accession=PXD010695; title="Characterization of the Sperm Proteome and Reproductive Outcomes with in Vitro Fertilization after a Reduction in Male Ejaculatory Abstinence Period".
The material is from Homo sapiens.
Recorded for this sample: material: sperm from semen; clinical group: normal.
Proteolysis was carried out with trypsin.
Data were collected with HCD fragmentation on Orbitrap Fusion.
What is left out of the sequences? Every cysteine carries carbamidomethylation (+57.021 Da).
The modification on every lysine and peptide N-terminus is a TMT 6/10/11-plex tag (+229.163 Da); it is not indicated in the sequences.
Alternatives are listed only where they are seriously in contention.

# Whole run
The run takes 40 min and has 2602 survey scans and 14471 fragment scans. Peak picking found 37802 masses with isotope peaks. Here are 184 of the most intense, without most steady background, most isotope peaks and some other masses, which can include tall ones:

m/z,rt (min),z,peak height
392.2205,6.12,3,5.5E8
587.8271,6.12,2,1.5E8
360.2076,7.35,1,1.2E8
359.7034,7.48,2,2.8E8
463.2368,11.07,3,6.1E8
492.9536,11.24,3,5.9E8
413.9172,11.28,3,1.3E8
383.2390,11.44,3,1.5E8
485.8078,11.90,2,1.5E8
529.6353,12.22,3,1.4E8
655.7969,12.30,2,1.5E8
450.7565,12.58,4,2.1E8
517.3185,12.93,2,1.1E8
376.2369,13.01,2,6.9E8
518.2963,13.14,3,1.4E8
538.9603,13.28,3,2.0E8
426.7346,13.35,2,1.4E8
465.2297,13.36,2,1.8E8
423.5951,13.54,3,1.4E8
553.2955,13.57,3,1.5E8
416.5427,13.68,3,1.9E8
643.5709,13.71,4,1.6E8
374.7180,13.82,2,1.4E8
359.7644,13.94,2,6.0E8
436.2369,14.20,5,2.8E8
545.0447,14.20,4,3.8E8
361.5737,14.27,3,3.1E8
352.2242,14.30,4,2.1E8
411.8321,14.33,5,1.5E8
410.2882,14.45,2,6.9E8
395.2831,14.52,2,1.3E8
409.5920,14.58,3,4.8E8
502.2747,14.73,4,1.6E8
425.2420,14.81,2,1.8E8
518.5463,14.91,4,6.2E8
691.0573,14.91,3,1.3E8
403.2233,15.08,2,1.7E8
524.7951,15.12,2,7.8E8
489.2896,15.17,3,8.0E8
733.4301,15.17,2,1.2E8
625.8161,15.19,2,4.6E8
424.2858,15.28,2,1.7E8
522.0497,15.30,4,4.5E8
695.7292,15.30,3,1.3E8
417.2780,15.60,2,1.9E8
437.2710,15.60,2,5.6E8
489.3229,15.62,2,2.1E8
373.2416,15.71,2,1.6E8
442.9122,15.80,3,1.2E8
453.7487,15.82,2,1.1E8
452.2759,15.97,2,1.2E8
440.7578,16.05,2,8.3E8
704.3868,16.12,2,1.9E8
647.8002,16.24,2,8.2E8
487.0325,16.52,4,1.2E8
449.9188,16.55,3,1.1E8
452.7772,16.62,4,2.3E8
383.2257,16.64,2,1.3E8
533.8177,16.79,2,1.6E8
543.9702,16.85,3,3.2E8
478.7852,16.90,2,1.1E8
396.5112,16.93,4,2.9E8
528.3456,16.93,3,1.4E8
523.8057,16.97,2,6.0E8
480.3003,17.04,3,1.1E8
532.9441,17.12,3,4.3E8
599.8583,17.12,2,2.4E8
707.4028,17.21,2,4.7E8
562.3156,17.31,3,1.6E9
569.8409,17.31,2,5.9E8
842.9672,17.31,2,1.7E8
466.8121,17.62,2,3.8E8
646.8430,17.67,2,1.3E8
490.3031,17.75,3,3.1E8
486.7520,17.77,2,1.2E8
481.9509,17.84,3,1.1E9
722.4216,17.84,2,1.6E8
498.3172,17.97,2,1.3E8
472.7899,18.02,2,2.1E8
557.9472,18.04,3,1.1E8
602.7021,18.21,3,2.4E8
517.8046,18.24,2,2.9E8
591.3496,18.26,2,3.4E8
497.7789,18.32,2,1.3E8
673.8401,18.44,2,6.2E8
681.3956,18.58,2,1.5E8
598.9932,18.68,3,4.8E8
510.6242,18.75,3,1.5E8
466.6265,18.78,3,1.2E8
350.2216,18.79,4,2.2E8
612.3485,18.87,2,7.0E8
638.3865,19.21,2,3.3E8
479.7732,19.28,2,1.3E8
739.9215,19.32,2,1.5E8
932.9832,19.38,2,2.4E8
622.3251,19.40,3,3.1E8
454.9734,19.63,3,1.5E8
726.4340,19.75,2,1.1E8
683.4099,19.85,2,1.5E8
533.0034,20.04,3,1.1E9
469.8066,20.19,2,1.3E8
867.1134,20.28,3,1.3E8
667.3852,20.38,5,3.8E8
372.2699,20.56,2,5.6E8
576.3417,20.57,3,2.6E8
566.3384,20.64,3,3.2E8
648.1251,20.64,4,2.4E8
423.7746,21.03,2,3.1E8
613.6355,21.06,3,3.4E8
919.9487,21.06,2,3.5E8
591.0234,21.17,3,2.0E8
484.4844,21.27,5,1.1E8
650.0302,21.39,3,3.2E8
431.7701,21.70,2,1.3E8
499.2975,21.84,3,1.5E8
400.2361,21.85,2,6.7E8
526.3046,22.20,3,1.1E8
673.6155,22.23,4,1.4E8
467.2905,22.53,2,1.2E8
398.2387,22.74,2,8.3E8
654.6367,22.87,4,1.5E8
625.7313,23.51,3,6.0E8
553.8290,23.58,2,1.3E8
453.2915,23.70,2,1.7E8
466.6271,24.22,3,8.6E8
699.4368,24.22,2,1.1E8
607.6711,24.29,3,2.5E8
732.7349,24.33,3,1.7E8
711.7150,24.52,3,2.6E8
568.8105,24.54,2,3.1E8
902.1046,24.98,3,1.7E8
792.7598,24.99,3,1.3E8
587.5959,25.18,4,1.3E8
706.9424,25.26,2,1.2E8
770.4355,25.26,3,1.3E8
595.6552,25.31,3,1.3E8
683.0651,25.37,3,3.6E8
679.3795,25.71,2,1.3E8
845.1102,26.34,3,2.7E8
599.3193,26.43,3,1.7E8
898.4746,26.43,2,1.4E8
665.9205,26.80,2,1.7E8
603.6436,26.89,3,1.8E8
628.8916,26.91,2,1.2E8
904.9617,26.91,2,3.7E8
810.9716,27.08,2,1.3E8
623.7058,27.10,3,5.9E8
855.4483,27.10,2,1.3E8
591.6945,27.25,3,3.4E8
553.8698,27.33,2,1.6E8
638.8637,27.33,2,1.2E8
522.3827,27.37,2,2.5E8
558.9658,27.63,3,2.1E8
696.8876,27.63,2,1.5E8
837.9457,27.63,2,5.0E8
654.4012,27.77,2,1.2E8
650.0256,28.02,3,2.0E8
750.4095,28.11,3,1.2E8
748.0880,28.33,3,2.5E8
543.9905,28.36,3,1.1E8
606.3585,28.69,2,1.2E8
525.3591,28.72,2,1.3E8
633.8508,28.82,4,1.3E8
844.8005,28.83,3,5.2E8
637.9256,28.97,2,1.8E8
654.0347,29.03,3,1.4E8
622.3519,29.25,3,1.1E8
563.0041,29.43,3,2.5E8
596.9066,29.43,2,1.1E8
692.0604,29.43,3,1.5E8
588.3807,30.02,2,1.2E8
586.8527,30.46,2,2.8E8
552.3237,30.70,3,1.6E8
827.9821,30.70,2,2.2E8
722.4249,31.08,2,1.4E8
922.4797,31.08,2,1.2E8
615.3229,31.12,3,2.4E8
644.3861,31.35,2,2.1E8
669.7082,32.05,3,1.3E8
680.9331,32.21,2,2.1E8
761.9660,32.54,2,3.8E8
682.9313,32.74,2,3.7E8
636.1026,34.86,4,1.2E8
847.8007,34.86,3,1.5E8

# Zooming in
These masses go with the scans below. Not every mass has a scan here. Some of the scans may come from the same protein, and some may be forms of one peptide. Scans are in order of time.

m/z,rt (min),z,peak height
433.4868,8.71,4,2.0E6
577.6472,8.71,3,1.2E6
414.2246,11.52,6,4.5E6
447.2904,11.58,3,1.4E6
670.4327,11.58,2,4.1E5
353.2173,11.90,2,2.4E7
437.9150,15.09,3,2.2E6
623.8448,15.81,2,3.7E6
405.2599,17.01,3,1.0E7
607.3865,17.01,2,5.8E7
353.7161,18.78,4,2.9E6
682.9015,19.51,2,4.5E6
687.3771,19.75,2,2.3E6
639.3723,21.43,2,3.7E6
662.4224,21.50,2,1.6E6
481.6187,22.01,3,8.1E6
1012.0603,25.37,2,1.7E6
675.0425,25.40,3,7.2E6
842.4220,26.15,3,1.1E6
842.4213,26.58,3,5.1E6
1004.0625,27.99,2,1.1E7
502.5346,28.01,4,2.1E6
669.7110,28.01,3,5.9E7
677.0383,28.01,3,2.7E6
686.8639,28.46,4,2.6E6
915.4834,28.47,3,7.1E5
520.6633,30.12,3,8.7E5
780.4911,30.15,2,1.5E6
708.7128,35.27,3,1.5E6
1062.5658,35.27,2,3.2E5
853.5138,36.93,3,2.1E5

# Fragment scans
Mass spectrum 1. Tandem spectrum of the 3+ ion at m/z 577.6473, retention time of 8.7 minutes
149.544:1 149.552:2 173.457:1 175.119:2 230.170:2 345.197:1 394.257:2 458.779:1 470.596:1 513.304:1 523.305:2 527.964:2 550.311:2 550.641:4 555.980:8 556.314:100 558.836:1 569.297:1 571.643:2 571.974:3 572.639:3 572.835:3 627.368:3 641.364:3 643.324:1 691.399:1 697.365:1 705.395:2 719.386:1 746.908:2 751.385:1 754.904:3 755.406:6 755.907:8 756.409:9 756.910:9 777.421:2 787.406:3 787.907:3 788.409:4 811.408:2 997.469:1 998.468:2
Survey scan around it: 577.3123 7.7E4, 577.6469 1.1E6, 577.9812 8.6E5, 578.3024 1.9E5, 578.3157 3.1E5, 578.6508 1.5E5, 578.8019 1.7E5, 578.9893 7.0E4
Assignments: 175.119 (y1), 394.257 (b3^2+), 458.779 (b4^2+), 523.305 (b5^2+), 572.835 (b6^2+), 641.364 (b7^2+), 705.395 (b8^2+), 751.385 (y6-CH4SO), 556.314 (prec-CH4SO^3+), 571.643 (prec-H2O^3+), 571.974 (prec-NH3^3+), 230.170 (intact tag)
Peptide candidates:
  AKEEEVHQM[Oxidation]R (prob. 0.90)

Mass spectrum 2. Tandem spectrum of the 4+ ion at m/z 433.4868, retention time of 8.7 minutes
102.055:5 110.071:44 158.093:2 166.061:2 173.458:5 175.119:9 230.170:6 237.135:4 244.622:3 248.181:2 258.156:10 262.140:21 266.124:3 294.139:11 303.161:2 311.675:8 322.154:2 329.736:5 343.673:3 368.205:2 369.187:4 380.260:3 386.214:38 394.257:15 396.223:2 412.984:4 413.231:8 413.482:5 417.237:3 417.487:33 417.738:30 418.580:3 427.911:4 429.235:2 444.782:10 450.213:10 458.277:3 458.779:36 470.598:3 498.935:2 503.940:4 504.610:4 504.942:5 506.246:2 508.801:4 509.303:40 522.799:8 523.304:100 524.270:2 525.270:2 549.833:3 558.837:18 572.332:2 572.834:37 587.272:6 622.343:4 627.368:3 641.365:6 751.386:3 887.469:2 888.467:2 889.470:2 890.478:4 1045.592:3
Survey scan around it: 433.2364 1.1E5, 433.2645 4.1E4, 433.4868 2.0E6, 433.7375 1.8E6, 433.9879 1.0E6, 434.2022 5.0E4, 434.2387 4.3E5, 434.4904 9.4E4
The same neutral mass as scan 1, in a different charge state and at about the same time. Shared peaks include that scan's b3^2+, b4^2+, b5^2+, b6^2+, b7^2+ and y1.
Assignments: 175.119 (y1), 322.154 (y2), 450.213 (y3), 587.272 (y4), 294.139 (y4^2+), 343.673 (y5^2+), 329.736 (b2^2+), 394.257 (b3^2+), 458.779 (b4^2+), 1045.592 (b5), 523.304 (b5^2+), 572.834 (b6^2+), 641.365 (b7^2+), 427.911 (b7^3+), 470.598 (b8^3+), 158.093 (y1-NH3), 258.156 (y2-CH4SO), 386.214 (y3-CH4SO), 262.140 (y4-CH4SO^2+), 622.343 (y5-CH4SO), 311.675 (y5-CH4SO^2+), 751.386 (y6-CH4SO), 417.487 (prec-CH4SO^4+), 429.235 (prec-NH3^4+), 237.135 (internal VH), 266.124 (internal HQ), 102.055 (E immonium), 110.071 (H immonium), 230.170 (intact tag), 417.738 (prec-CH4SO^4+ isotope)
Peptide candidates:
  AKEEEVHQM[Oxidation]R (prob. 0.99)

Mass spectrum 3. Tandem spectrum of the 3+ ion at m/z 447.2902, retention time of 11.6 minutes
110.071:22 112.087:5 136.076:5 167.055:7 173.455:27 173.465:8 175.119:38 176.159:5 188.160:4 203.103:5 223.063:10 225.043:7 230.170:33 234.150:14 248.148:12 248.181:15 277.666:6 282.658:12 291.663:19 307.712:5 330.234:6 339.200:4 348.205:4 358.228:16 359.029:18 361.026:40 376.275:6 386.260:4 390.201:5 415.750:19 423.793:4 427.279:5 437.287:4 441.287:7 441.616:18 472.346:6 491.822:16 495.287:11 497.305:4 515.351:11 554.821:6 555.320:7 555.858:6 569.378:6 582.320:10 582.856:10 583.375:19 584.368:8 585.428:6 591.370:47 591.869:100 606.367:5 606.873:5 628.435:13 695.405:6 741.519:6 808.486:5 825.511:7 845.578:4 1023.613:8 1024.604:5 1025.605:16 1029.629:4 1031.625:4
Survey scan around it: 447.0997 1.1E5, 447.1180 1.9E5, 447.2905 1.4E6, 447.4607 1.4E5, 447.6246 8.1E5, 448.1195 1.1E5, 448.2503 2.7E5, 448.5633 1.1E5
Assignments: 175.119 (y1), 845.578 (y5), 491.822 (y6^2+), 358.228 (b1), 495.287 (b2), 248.148 (b2^2+), 582.320 (b3), 291.663 (b3^2+), 695.405 (b4), 348.205 (b4^2+), 808.486 (b5), 583.375 (b6^2+), 515.351 (y2-NH3), 628.435 (y3-NH3), 741.519 (y4-NH3), 282.658 (b3-H2O^2+), 339.200 (b4-H2O^2+), 330.234 (a1), 441.287 (prec-H2O^3+), 441.616 (prec-NH3^3+), 110.071 (H immonium), 112.087 (R-NH3 immonium), 230.170 (intact tag)
Peptide candidates:
  QHSLLKR (prob. 0.99)

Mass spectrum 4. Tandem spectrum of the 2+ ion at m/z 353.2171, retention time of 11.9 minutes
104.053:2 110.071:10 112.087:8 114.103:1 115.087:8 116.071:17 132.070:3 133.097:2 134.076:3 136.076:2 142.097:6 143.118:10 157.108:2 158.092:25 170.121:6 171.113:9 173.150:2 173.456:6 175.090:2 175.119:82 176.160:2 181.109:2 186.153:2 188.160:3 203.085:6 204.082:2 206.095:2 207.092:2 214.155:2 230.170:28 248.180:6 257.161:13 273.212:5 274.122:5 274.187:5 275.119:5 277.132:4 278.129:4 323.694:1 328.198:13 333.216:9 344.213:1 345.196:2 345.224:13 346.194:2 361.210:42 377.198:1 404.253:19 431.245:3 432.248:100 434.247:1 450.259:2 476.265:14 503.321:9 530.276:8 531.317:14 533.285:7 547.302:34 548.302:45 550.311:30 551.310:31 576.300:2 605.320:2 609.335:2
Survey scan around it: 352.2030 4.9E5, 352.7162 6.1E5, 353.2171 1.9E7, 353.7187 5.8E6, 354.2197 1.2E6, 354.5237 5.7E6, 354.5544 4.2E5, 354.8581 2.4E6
Assignments: -
Peptide candidates: no confident match

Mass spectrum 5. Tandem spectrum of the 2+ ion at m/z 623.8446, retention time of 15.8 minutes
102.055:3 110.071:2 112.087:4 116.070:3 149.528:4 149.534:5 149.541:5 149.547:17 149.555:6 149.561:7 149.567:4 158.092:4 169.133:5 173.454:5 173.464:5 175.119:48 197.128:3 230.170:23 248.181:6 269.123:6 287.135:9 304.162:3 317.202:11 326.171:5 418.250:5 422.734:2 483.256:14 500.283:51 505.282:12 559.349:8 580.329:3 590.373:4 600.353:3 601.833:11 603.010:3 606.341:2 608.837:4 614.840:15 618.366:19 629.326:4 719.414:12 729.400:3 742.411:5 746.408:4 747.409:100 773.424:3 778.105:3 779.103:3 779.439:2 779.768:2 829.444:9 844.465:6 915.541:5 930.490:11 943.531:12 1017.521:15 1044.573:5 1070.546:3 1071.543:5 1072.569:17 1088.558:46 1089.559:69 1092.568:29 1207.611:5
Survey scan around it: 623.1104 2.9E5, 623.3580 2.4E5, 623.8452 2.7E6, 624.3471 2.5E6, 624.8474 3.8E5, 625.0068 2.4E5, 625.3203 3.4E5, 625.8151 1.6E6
Assignments: 175.119 (y1), 304.162 (y2), 500.283 (y4), 629.326 (y5), 742.411 (y6), 829.444 (y7), 930.490 (y8), 317.202 (b1), 418.250 (b2), 505.282 (b3), 618.366 (b4), 747.409 (b5), 844.465 (b6), 943.531 (b7), 1072.569 (b8), 158.092 (y1-NH3), 287.135 (y2-NH3), 483.256 (y4-NH3), 600.353 (b4-H2O), 729.400 (b5-H2O), 590.373 (a4), 719.414 (a5), 915.541 (a7), 1044.573 (a8), 614.840 (prec-H2O^2+), 169.133 (internal PV-CO), 197.128 (internal PV), 326.171 (internal EPV), 102.055 (E immonium), 112.087 (R-NH3 immonium), 230.170 (intact tag)
Peptide candidates:
  STSLEPVER (prob. 0.99)

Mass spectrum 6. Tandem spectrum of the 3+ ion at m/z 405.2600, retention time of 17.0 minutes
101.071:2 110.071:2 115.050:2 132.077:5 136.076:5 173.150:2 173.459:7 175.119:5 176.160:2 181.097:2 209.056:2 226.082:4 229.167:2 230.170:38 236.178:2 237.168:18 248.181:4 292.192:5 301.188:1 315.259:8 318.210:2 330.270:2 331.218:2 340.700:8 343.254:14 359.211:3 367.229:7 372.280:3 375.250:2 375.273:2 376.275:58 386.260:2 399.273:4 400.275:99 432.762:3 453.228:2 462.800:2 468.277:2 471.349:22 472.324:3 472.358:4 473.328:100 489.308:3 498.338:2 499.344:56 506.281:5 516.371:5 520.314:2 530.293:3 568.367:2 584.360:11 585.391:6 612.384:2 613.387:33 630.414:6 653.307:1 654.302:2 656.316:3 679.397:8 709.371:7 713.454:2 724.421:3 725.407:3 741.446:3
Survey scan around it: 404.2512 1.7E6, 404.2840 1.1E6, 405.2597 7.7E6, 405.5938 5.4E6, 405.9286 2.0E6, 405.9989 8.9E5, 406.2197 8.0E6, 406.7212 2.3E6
Assignments: 376.275 (y1), 473.328 (y2), 237.168 (y2^2+), 343.254 (b1), 400.275 (b2), 499.344 (b3), 613.387 (b4), 741.446 (b5), 584.360 (y3-NH3), 724.421 (b5-NH3), 315.259 (a1), 372.280 (a2), 471.349 (a3), 585.391 (a4), 713.454 (a5), 101.071 (Q immonium), 230.170 (intact tag)
Peptide candidates:
  IGVNQPK (prob. 0.99)

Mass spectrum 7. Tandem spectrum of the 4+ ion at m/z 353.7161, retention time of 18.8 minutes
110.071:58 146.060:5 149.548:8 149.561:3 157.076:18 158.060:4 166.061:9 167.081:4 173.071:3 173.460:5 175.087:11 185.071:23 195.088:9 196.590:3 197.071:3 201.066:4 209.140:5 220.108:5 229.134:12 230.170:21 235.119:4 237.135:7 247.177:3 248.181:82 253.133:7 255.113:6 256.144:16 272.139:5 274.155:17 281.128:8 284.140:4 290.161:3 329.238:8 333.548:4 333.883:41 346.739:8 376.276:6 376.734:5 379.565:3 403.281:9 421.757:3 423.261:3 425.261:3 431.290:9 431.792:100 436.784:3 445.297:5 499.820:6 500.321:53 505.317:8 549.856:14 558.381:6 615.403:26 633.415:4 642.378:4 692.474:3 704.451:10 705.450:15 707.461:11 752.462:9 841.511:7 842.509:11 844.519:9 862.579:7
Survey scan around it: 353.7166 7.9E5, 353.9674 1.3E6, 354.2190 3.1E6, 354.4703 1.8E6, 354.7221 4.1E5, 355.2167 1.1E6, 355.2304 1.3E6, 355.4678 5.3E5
Assignments: -
Peptide candidates: none found

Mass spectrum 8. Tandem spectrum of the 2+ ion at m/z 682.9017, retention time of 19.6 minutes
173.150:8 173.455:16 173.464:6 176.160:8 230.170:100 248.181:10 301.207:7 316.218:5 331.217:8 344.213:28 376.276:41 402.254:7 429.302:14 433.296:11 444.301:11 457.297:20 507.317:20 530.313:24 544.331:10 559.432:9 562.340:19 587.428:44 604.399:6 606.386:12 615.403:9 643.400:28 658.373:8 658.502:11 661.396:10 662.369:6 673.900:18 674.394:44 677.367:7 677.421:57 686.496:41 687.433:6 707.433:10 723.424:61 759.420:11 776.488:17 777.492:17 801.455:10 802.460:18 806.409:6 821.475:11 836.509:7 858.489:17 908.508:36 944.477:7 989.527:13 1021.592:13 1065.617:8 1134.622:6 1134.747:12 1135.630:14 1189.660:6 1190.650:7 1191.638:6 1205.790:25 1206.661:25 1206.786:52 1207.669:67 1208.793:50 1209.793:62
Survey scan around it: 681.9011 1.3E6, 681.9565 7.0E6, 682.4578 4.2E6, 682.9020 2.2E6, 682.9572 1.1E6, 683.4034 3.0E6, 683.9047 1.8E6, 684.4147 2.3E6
Assignments: 376.276 (y1), 507.317 (y2), 606.386 (y3), 707.433 (y4), 821.475 (y5), 908.508 (y6), 1021.592 (y7), 344.213 (b1), 457.297 (b2), 544.331 (b3), 658.373 (b4), 759.420 (b5), 858.489 (b6), 989.527 (b7), 316.218 (a1), 429.302 (a2), 673.900 (prec-H2O^2+), 674.394 (prec-NH3^2+), 230.170 (intact tag)
Peptide candidates:
  NISNTVMK (prob. 0.99)

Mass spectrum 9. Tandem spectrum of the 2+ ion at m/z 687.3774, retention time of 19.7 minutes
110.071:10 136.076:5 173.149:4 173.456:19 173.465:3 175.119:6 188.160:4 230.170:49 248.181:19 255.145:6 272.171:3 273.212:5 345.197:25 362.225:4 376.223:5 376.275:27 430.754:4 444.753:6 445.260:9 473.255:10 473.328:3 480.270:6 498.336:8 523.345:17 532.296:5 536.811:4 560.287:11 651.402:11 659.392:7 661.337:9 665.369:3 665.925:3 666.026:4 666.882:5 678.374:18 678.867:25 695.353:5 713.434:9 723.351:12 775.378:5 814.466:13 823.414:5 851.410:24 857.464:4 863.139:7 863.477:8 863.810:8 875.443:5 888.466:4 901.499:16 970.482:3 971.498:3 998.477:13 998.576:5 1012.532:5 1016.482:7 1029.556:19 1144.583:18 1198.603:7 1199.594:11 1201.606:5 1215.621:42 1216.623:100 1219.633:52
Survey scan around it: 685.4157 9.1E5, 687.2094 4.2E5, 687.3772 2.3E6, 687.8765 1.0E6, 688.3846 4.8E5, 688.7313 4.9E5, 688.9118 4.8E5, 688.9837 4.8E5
Assignments: 376.275 (y1), 523.345 (y2), 651.402 (y3), 814.466 (y4), 901.499 (y5), 1029.556 (y6), 345.197 (b1), 473.255 (b2), 560.287 (b3), 723.351 (b4), 851.410 (b5), 998.477 (b6), 1012.532 (y6-NH3), 445.260 (a2), 532.296 (a3), 695.353 (a4), 823.414 (a5), 970.482 (a6), 678.374 (prec-H2O^2+), 678.867 (prec-NH3^2+), 136.076 (Y immonium), 230.170 (intact tag)
Peptide candidates:
  DQSYQFK (prob. 0.99)

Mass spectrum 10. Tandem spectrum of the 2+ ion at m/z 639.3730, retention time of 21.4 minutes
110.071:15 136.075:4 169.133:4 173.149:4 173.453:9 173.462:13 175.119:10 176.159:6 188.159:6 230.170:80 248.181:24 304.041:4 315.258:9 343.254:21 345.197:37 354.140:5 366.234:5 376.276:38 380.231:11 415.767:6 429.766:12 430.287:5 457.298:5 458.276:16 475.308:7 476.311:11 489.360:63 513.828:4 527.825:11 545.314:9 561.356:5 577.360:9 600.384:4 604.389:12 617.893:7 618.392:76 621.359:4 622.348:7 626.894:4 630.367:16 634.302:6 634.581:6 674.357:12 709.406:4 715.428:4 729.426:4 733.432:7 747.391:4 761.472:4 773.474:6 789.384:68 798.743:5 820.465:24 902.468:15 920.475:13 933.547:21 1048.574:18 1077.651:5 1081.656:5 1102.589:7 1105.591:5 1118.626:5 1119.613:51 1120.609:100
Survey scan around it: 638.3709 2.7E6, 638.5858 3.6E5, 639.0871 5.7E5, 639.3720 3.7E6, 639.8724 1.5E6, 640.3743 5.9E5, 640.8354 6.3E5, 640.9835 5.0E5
Assignments: 376.276 (y1), 489.360 (y2), 604.389 (y3), 733.432 (y4), 820.465 (y5), 933.547 (y6), 345.197 (b1), 545.314 (b3), 674.357 (b4), 789.384 (b5), 902.468 (b6), 430.287 (a2), 630.367 (prec-H2O^2+), 230.170 (intact tag)
Peptide candidates:
  DISEDIK (prob. 0.90)
  DISEDLK (prob. 0.10)
These differ only by I and L, which have the same mass.

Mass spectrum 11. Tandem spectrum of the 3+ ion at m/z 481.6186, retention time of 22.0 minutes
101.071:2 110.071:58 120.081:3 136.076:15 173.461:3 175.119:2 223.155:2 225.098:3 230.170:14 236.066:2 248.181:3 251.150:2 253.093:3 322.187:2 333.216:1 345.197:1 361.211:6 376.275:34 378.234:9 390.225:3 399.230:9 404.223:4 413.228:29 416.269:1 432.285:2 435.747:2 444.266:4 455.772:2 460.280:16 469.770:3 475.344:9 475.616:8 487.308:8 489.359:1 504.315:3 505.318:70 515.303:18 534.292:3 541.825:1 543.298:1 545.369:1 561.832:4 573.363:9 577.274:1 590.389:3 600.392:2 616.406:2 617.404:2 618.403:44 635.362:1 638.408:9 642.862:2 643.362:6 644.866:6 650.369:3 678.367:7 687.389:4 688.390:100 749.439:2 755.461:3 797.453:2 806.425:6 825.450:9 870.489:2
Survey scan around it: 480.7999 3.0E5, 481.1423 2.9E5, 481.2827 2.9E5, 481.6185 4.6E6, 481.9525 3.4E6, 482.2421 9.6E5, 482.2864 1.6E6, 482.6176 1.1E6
Assignments: 376.275 (y1), 505.318 (y2), 618.403 (y3), 755.461 (y4), 378.234 (y4^2+), 870.489 (y5), 435.747 (y5^2+), 541.825 (y7^2+), 361.211 (b1), 460.280 (b2), 573.363 (b3), 688.390 (b4), 825.450 (b5), 413.228 (b5^2+), 469.770 (b6^2+), 534.292 (b7^2+), 487.308 (y2-H2O), 600.392 (y3-H2O), 404.223 (b5-H2O^2+), 333.216 (a1), 432.285 (a2), 545.369 (a3), 797.453 (a5), 475.616 (prec-H2O^3+), 223.155 (internal HL-CO), 225.098 (internal N[Deamidated]H-CO), 251.150 (internal HL), 253.093 (internal N[Deamidated]H), 110.071 (H immonium), 230.170 (intact tag)
Peptide candidates:
  MVIN[Deamidated]HLEK (prob. 0.99)

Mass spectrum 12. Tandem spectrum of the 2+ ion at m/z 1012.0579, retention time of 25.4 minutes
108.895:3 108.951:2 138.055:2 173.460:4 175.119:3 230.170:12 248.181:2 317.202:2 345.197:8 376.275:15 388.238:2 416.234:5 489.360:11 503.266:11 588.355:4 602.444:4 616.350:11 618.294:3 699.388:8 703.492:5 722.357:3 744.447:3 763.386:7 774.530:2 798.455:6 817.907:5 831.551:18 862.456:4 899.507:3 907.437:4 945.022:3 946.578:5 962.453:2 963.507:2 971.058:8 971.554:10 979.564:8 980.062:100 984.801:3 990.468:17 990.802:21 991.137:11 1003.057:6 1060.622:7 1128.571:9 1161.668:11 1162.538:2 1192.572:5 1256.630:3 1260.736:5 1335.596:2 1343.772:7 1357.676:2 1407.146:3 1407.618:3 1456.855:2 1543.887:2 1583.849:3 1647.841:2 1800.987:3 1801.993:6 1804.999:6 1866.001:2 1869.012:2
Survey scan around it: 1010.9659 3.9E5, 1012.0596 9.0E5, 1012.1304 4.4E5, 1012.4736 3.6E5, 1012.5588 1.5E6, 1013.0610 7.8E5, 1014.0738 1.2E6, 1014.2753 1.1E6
Assignments: 376.275 (y1), 489.360 (y2), 602.444 (y3), 703.492 (y4), 774.530 (y5), 831.551 (y6), 946.578 (y7), 1060.622 (y8), 1161.668 (y9), 1260.736 (y10), 345.197 (b1), 416.234 (b2), 503.266 (b3), 616.350 (b4), 763.386 (b5), 862.456 (b6), 963.507 (b7), 1192.572 (b9), 1647.841 (b14), 1343.772 (y11-CH4SO), 1456.855 (y12-CH4SO), 1543.887 (y13-CH4SO), 699.388 (b5-CH4SO), 798.455 (b6-CH4SO), 899.507 (b7-CH4SO), 1128.571 (b9-CH4SO), 1256.630 (b11-CH4SO), 1357.676 (b12-CH4SO), 1583.849 (b14-CH4SO), 317.202 (a1), 388.238 (a2), 588.355 (a4), 980.062 (prec-CH4SO^2+), 1003.057 (prec-H2O^2+), 230.170 (intact tag)
Peptide candidates:
  DASLM[Oxidation]VTNDGATILK (prob. 0.99)

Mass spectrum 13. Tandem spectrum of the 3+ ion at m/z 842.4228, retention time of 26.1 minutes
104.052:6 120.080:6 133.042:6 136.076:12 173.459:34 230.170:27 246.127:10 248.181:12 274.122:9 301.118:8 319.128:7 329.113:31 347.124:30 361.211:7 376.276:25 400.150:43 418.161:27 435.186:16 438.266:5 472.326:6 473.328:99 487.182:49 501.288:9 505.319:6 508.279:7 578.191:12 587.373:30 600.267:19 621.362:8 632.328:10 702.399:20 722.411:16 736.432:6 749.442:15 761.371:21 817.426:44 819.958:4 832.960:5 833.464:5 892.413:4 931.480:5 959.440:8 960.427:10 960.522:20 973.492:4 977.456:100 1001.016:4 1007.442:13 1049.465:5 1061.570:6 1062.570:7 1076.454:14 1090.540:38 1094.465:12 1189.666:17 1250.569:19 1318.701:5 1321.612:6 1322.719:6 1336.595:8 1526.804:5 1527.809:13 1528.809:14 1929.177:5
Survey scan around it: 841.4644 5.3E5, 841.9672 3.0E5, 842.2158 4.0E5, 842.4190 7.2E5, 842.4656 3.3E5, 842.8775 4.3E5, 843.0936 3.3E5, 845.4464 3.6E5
Assignments: 1189.666 (y9), 1318.701 (y10), 817.426 (y13^2+), 501.288 (b3), 632.328 (b4), 761.371 (b5), 892.413 (b6), 1007.442 (b7), 1094.465 (b8), 1336.595 (b10), 931.480 (b13^2+), 1076.454 (b8-H2O), 104.052 (M immonium), 230.170 (intact tag)
Peptide candidates:
  DGVMEMN[Deamidated]SIEPAKETTTNV (prob. 0.99)

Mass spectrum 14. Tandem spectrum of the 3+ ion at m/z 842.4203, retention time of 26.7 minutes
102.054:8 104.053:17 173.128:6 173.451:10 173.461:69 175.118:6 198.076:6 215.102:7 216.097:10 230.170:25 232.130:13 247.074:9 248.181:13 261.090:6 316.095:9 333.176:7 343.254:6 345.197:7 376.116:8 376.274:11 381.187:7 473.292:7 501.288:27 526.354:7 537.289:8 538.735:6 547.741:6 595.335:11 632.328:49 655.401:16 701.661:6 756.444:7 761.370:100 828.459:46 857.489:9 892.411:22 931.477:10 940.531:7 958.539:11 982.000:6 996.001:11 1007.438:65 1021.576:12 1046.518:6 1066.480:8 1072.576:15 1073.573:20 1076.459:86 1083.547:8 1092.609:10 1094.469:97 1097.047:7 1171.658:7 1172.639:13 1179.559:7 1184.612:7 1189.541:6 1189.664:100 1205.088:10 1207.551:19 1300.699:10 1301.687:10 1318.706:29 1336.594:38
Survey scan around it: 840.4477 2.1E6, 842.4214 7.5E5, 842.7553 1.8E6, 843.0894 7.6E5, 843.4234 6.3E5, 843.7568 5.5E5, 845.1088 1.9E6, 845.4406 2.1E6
The same precursor as scan 13. Shared peaks include scan 13's b5, b6, b7, b8, b10, b13^2+, y9 and y10.
Assignments: 232.130 (y2), 333.176 (y3), 1021.576 (y7), 1092.609 (y8), 1189.664 (y9), 595.335 (y9^2+), 1318.706 (y10), 345.197 (b1), 501.288 (b3), 632.328 (b4), 761.370 (b5), 892.411 (b6), 1007.438 (b7), 1094.469 (b8), 1207.551 (b9), 1336.594 (b10), 931.477 (b13^2+), 996.001 (b14^2+), 1046.518 (b15^2+), 1097.047 (b16^2+), 215.102 (y2-NH3), 1171.658 (y9-H2O), 1172.639 (y9-NH3), 1300.699 (y10-H2O), 1301.687 (y10-NH3), 1076.459 (b8-H2O), 1189.541 (b9-H2O), 473.292 (a3), 1066.480 (a8), 1179.559 (a9), 216.097 (internal TN), 247.074 (internal MN[Deamidated]), 261.090 (internal ME), 376.116 (internal EMN[Deamidated]), 526.354 (internal PAK), 655.401 (internal EPAK), 756.444 (internal PAKET), 857.489 (internal PAKETT), 102.054 (E immonium), 104.053 (M immonium), 230.170 (intact tag)
Peptide candidates:
  DGVMEMN[Deamidated]SIEPAKETTTNV (prob. 0.99)

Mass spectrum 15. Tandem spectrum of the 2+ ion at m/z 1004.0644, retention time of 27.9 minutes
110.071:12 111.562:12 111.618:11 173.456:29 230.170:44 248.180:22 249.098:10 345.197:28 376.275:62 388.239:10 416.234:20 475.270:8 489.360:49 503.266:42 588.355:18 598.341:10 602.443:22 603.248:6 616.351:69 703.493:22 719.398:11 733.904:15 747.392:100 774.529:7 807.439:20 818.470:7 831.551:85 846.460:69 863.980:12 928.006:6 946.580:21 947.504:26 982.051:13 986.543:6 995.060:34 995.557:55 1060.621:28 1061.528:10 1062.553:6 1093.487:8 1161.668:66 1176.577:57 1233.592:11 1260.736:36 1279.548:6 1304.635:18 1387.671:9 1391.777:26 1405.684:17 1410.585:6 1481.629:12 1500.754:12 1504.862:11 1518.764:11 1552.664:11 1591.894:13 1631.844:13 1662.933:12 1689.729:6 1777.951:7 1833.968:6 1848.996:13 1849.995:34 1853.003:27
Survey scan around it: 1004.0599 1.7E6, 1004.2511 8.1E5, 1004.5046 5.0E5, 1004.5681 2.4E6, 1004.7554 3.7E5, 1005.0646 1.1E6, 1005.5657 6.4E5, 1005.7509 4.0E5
Compared with scan 12, the neutral mass is about 15.99 Da lighter. The peaks in common include that scan's y3, y4, y5, y6, y7, y8, y9 and y10. Moved by the same mass: scan 12's b5 to 747.392, b6 to 846.460, b7 to 947.504, b9 to 1176.577, b14 to 1631.844.
Assignments: 376.275 (y1), 489.360 (y2), 602.443 (y3), 703.493 (y4), 774.529 (y5), 831.551 (y6), 946.580 (y7), 1060.621 (y8), 1161.668 (y9), 1260.736 (y10), 1391.777 (y11), 1504.862 (y12), 1591.894 (y13), 1662.933 (y14), 345.197 (b1), 416.234 (b2), 503.266 (b3), 616.351 (b4), 747.392 (b5), 846.460 (b6), 947.504 (b7), 1176.577 (b9), 1233.592 (b10), 1304.635 (b11), 1405.684 (b12), 1518.764 (b13), 1631.844 (b14), 598.341 (b4-H2O), 1387.671 (b12-H2O), 1500.754 (b13-H2O), 388.239 (a2), 475.270 (a3), 588.355 (a4), 719.398 (a5), 818.470 (a6), 995.060 (prec-H2O^2+), 995.557 (prec-NH3^2+), 230.170 (intact tag)
Peptide candidates:
  DASLMVTNDGATILK (prob. 0.99)

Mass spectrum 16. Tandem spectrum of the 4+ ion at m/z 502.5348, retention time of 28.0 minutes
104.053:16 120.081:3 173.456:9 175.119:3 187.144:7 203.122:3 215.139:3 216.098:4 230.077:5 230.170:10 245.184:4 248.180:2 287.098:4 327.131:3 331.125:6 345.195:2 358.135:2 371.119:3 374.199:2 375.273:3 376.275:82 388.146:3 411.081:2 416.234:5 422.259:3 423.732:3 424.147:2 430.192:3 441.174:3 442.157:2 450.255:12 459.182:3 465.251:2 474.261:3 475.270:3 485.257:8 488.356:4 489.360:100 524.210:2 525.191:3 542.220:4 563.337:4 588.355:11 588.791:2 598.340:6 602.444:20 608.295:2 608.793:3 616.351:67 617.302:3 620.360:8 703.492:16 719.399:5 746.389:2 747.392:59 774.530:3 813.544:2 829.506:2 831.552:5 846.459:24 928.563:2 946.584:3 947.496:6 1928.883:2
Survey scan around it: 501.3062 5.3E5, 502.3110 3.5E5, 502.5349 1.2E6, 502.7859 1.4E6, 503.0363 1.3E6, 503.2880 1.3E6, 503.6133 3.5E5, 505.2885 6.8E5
Same neutral mass as scan 15, at another charge and at about the same time. Recurring here: scan 15's b6, y1, y2, y3, y4, y5, y6 and y7.
Assignments: 376.275 (y1), 489.360 (y2), 245.184 (y2^2+), 602.444 (y3), 703.492 (y4), 774.530 (y5), 831.552 (y6), 946.584 (y7), 345.195 (b1), 416.234 (b2), 616.351 (b4), 747.392 (b5), 846.459 (b6), 813.544 (y6-H2O), 928.563 (y7-H2O), 485.257 (b3-H2O), 598.340 (b4-H2O), 475.270 (a3), 588.355 (a4), 719.399 (a5), 187.144 (internal TI-CO), 215.139 (internal TI), 216.098 (internal TN), 230.077 (internal ND), 287.098 (internal NDG), 331.125 (internal TND), 358.135 (internal NDGA), 388.146 (internal TNDG), 430.192 (internal VTND), 104.053 (M immonium), 230.170 (intact tag)
Peptide candidates:
  DASLMVTNDGATILK (prob. 0.99)

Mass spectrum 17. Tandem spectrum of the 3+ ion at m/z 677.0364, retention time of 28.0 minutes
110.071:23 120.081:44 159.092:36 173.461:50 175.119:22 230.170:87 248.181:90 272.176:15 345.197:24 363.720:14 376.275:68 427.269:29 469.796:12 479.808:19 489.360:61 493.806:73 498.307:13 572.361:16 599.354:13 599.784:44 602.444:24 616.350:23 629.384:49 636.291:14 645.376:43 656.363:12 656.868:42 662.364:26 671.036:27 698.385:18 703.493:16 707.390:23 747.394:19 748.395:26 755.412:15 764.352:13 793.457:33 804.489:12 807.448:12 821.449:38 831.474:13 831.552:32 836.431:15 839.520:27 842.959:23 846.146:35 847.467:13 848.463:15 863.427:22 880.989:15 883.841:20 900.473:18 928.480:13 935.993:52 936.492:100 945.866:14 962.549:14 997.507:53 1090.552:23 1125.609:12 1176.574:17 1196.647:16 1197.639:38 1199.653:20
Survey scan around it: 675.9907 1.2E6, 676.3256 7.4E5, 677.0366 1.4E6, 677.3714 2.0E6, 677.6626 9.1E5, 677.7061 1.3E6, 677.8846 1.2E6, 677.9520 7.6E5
Relative to scan 15, this peptide measures about 21.97 Da heavier. Recurring here: that scan's b1, b4, b5, y1, y2, y3, y4 and y6.
Assignments: 376.275 (y1), 489.360 (y2), 602.444 (y3), 703.493 (y4), 831.552 (y6), 707.390 (y11^2+), 807.448 (y13^2+), 842.959 (y14^2+), 345.197 (b1), 616.350 (b4), 747.394 (b5), 698.385 (y11-H2O^2+), 755.412 (y12-NH3^2+), 671.036 (prec-H2O^3+), 230.170 (intact tag)
Peptide candidates:
  DASLMVTNDGATILK plus a sodium ion in place of a proton (+21.982 Da), site not determined (prob. 0.90)

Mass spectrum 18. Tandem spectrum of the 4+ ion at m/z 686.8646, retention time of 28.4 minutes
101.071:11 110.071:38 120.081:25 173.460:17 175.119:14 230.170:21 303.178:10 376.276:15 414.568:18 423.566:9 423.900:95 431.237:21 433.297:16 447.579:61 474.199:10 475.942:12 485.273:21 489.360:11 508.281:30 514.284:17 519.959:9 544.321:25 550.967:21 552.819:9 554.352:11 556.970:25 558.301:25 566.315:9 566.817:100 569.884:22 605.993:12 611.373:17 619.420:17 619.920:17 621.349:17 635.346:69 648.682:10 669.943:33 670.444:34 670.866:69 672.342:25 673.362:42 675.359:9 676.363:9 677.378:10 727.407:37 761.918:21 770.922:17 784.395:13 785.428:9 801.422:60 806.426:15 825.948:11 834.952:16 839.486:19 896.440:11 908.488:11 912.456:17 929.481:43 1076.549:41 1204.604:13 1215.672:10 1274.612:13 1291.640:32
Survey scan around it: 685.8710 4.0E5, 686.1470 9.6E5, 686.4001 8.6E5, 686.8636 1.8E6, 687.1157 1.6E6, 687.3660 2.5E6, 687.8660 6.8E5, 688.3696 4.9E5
Assignments: 175.119 (y1), 303.178 (y2), 431.237 (y3), 544.321 (y4), 673.362 (y5), 801.422 (y6), 929.481 (y7), 1076.549 (y8), 1204.604 (y9), 1291.640 (y10), 566.817 (b6^2+), 635.346 (b7^2+), 423.900 (b7^3+), 670.866 (b8^2+), 447.579 (b8^3+), 727.407 (b9^2+), 485.273 (b9^3+), 770.922 (b10^2+), 514.284 (b10^3+), 834.952 (b11^2+), 556.970 (b11^3+), 908.488 (b12^2+), 605.993 (b12^3+), 648.682 (b13^3+), 784.395 (y6-NH3), 912.456 (y7-NH3), 1274.612 (y10-NH3), 558.301 (b6-NH3^2+), 761.918 (b10-H2O^2+), 825.948 (b11-H2O^2+), 101.071 (Q immonium), 110.071 (H immonium), 120.081 (F immonium), 230.170 (intact tag)
Peptide candidates:
  SKEEAEHAISQFQQEIQQR (prob. 0.99)

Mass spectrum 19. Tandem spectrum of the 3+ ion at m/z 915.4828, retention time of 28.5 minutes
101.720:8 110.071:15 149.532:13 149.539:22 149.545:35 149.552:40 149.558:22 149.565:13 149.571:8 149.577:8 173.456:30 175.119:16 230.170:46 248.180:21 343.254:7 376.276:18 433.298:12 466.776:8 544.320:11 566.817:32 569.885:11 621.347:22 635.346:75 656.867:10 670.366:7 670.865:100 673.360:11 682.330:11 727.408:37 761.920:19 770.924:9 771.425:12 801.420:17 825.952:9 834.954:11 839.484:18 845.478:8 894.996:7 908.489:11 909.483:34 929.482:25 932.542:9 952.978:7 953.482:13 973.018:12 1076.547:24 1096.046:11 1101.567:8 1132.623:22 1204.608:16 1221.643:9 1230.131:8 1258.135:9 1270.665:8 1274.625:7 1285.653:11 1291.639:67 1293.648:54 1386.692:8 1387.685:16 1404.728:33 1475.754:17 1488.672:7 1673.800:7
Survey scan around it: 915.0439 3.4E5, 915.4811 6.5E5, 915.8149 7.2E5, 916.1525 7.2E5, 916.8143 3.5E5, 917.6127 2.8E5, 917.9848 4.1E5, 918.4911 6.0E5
The same neutral mass as scan 18, at another charge and at about the same time. Recurring here: scan 18's y1, y4, y5, y6, y7, y8, y9 and y10.
Assignments: 175.119 (y1), 544.320 (y4), 673.360 (y5), 801.420 (y6), 929.482 (y7), 1076.547 (y8), 1204.608 (y9), 1291.639 (y10), 1404.728 (y11), 1475.754 (y12), 932.542 (b4), 466.776 (b4^2+), 1132.623 (b6), 566.817 (b6^2+), 635.346 (b7^2+), 670.865 (b8^2+), 727.408 (b9^2+), 770.924 (b10^2+), 834.954 (b11^2+), 908.489 (b12^2+), 1221.643 (b17^2+), 1285.653 (b18^2+), 1274.625 (y10-NH3), 1387.685 (y11-NH3), 761.920 (b10-H2O^2+), 825.952 (b11-H2O^2+), 909.483 (prec-H2O^3+), 110.071 (H immonium), 230.170 (intact tag), 771.425 (b10^2+ isotope)
Peptide candidates:
  SKEEAEHAISQFQQEIQQR (prob. 0.99)

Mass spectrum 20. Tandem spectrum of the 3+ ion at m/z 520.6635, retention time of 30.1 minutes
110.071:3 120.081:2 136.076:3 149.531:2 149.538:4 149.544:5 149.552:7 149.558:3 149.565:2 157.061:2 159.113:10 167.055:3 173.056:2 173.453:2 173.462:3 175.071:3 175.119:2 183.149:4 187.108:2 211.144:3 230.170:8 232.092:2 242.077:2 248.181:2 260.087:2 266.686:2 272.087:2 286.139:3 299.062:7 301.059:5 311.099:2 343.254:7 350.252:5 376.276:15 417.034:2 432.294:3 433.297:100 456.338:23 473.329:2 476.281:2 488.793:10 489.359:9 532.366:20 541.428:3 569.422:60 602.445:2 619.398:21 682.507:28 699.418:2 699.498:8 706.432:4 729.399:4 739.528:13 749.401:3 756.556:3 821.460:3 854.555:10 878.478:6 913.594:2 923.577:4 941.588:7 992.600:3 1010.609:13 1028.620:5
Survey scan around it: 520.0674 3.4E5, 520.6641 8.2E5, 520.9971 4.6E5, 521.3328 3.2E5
Assignments: 376.276 (y1), 433.297 (y2), 532.366 (y3), 266.686 (y3^2+), 619.398 (y4), 706.432 (y5), 821.460 (y6), 878.478 (y7), 343.254 (b1), 456.338 (b2), 569.422 (b3), 682.507 (b4), 739.528 (b5), 854.555 (b6), 941.588 (b7), 1028.620 (b8), 923.577 (b7-H2O), 1010.609 (b8-H2O), 541.428 (a3), 913.594 (a7), 157.061 (internal SS-H2O), 159.113 (internal SV-CO), 173.056 (internal GN[Deamidated]), 175.071 (internal SS), 187.108 (internal SV), 242.077 (internal GN[Deamidated]S-H2O), 260.087 (internal GN[Deamidated]S), 286.139 (internal IGN[Deamidated]), 230.170 (intact tag)
Peptide candidates:
  LLLIGN[Deamidated]SSVGK (prob. 0.35)
  LLIIGN[Deamidated]SSVGK (prob. 0.30)
  ILIIGN[Deamidated]SSVGK (prob. 0.30)
These differ only by I and L, which have the same mass.

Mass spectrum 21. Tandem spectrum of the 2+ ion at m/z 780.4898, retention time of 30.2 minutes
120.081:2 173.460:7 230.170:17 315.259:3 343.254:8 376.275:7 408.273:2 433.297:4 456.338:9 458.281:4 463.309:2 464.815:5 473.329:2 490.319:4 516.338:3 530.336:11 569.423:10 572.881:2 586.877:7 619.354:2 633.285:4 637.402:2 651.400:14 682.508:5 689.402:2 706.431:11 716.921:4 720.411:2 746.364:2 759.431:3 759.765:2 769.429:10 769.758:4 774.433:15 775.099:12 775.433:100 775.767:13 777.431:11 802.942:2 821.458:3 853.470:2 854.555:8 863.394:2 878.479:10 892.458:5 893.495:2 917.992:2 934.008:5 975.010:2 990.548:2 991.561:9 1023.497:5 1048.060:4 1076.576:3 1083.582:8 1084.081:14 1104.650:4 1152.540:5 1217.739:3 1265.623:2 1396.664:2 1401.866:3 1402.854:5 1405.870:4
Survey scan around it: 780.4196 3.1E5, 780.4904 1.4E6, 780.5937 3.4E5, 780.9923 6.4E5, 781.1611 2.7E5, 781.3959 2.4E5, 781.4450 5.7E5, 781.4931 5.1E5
Assignments: 376.275 (y1), 433.297 (y2), 706.431 (y5), 821.458 (y6), 878.479 (y7), 991.561 (y8), 1104.650 (y9), 1217.739 (y10), 343.254 (b1), 456.338 (b2), 569.423 (b3), 682.508 (b4), 854.555 (b6), 689.402 (y5-NH3), 315.259 (a1), 230.170 (intact tag)
Peptide candidates:
  LLLIGN[Deamidated]SSVGK (prob. 0.35)
  LLIIGN[Deamidated]SSVGK (prob. 0.30)
  ILIIGN[Deamidated]SSVGK (prob. 0.30)
These differ only by I and L, which have the same mass.

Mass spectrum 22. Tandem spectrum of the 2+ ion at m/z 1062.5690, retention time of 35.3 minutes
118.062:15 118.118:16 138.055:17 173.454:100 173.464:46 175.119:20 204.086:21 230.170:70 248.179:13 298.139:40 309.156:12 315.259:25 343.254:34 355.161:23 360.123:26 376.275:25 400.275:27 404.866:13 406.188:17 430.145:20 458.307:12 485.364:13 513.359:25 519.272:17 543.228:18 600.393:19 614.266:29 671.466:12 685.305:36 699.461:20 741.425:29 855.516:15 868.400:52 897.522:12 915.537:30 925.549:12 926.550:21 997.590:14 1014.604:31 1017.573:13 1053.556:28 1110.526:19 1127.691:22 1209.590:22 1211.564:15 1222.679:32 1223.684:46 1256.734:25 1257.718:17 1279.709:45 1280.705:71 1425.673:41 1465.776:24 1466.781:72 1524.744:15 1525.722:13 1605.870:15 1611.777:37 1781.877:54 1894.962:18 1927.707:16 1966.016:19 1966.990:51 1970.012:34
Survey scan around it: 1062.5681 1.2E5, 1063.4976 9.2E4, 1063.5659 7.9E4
Assignments: 175.119 (y1), 406.188 (y3), 519.272 (y4), 868.400 (y7), 1110.526 (y9), 1209.590 (y10), 1425.673 (y12), 1524.744 (y13), 1611.777 (y14), 1781.877 (y16), 343.254 (b1), 400.275 (b2), 513.359 (b3), 600.393 (b4), 699.461 (b5), 915.537 (b7), 1014.604 (b8), 1127.691 (b9), 1256.734 (b10), 1605.870 (b13), 897.522 (b7-H2O), 315.259 (a1), 485.364 (a3), 671.466 (a5), 1053.556 (prec-H2O^2+), 230.170 (intact tag)
Peptide candidates:
  IGLSVSEVIEGYEIACR (prob. 0.90)

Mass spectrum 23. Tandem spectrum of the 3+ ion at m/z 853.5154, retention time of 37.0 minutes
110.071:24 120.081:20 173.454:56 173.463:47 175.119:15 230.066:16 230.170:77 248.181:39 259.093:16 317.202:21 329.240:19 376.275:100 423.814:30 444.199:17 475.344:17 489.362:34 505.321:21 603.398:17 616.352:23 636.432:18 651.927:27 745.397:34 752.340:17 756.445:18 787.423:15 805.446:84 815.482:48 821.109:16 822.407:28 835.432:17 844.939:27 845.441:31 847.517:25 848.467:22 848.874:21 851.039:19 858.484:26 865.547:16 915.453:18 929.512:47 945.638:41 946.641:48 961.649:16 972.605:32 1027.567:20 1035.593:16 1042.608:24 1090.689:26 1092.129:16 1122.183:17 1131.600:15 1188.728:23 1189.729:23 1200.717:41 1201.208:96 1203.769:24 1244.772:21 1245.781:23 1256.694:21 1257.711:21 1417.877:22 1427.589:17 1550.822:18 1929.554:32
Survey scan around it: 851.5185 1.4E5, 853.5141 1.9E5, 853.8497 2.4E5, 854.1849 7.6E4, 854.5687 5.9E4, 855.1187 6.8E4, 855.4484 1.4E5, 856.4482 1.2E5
Assignments: 376.275 (y1), 489.362 (y2), 423.814 (y3^2+), 961.649 (y4), 1090.689 (y5), 1203.769 (y6), 651.927 (y7^2+), 1417.877 (y8), 851.039 (y11^2+), 317.202 (b1), 616.352 (b4), 745.397 (b5), 858.484 (b6), 929.512 (b7), 1042.608 (b8), 1256.694 (b10), 1035.593 (b15^2+), 1092.129 (b16^2+), 847.517 (prec-H2O^3+), 230.170 (intact tag)
Peptide candidates:
  SLADELALVDVLEDKLK (prob. 0.99)

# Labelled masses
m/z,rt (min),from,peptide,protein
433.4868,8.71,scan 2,AKEEEVHQM[Oxidation]R,CFAP58
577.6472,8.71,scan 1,AKEEEVHQM[Oxidation]R,CFAP58
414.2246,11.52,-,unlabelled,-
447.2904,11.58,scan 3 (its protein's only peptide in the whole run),QHSLLKR,RPS15 (rests on one peptide)
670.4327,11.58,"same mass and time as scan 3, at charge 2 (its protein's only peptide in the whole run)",QHSLLKR,RPS15 (rests on one peptide)
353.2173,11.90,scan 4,unlabelled,-
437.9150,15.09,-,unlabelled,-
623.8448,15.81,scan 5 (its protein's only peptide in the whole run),STSLEPVER,AFAP1L2 (rests on one peptide)
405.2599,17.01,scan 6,IGVNQPK,CCT2
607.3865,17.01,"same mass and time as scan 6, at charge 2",IGVNQPK,CCT2
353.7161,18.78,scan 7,unlabelled,-
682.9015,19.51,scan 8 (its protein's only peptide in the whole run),NISNTVMK,HSPA14 (rests on one peptide)
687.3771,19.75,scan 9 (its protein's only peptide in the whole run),DQSYQFK,ROGDI (rests on one peptide)
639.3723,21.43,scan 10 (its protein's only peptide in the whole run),DISEDIK,ATP6V1H (or a close relative) (rests on one peptide)
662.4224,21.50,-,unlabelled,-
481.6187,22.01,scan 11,MVIN[Deamidated]HLEK,CCT8
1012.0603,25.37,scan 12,DASLM[Oxidation]VTNDGATILK,CCT2
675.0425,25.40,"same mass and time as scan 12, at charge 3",DASLM[Oxidation]VTNDGATILK,CCT2
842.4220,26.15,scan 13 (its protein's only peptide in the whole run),DGVMEMN[Deamidated]SIEPAKETTTNV,SLC2A3 (rests on one peptide)
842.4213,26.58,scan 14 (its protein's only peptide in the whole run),DGVMEMN[Deamidated]SIEPAKETTTNV,SLC2A3 (rests on one peptide)
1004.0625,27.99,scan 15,DASLMVTNDGATILK,CCT2
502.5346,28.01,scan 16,DASLMVTNDGATILK,CCT2
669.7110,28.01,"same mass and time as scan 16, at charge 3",DASLMVTNDGATILK,CCT2
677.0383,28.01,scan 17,DASLMVTNDGATILK with a sodium ion in place of a proton (+21.982 Da) (unlocalised),CCT2
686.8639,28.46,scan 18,SKEEAEHAISQFQQEIQQR,CFAP58
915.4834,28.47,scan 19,SKEEAEHAISQFQQEIQQR,CFAP58
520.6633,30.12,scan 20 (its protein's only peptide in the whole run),LLLIGN[Deamidated]SSVGK (I or L uncertain),RAB3D (or a close relative) (rests on one peptide)
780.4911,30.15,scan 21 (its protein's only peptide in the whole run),LLLIGN[Deamidated]SSVGK (I or L uncertain),RAB3D (or a close relative) (rests on one peptide)
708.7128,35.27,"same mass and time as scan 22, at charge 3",IGLSVSEVIEGYEIACR,CCT8
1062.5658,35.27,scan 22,IGLSVSEVIEGYEIACR,CCT8
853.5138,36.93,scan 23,SLADELALVDVLEDKLK,LDHB

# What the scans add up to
- Scans 1, 2, 18 and 19: 2 peptides of Cilia- and flagella-associated protein 58 (CFAP58, Q5T655). These scans cover residues 189-207 and 311-320 of its 872 residues.
- Scans 6, 12, 15, 16 and 17: 2 peptides of T-complex protein 1 subunit beta (CCT2, P78371). These scans cover residues 58-72 and 224-230 of its 535 residues.
- Scans 11 and 22: 2 peptides of T-complex protein 1 subunit theta (CCT8, P50990). These scans cover residues 55-62 and 121-137 of its 548 residues.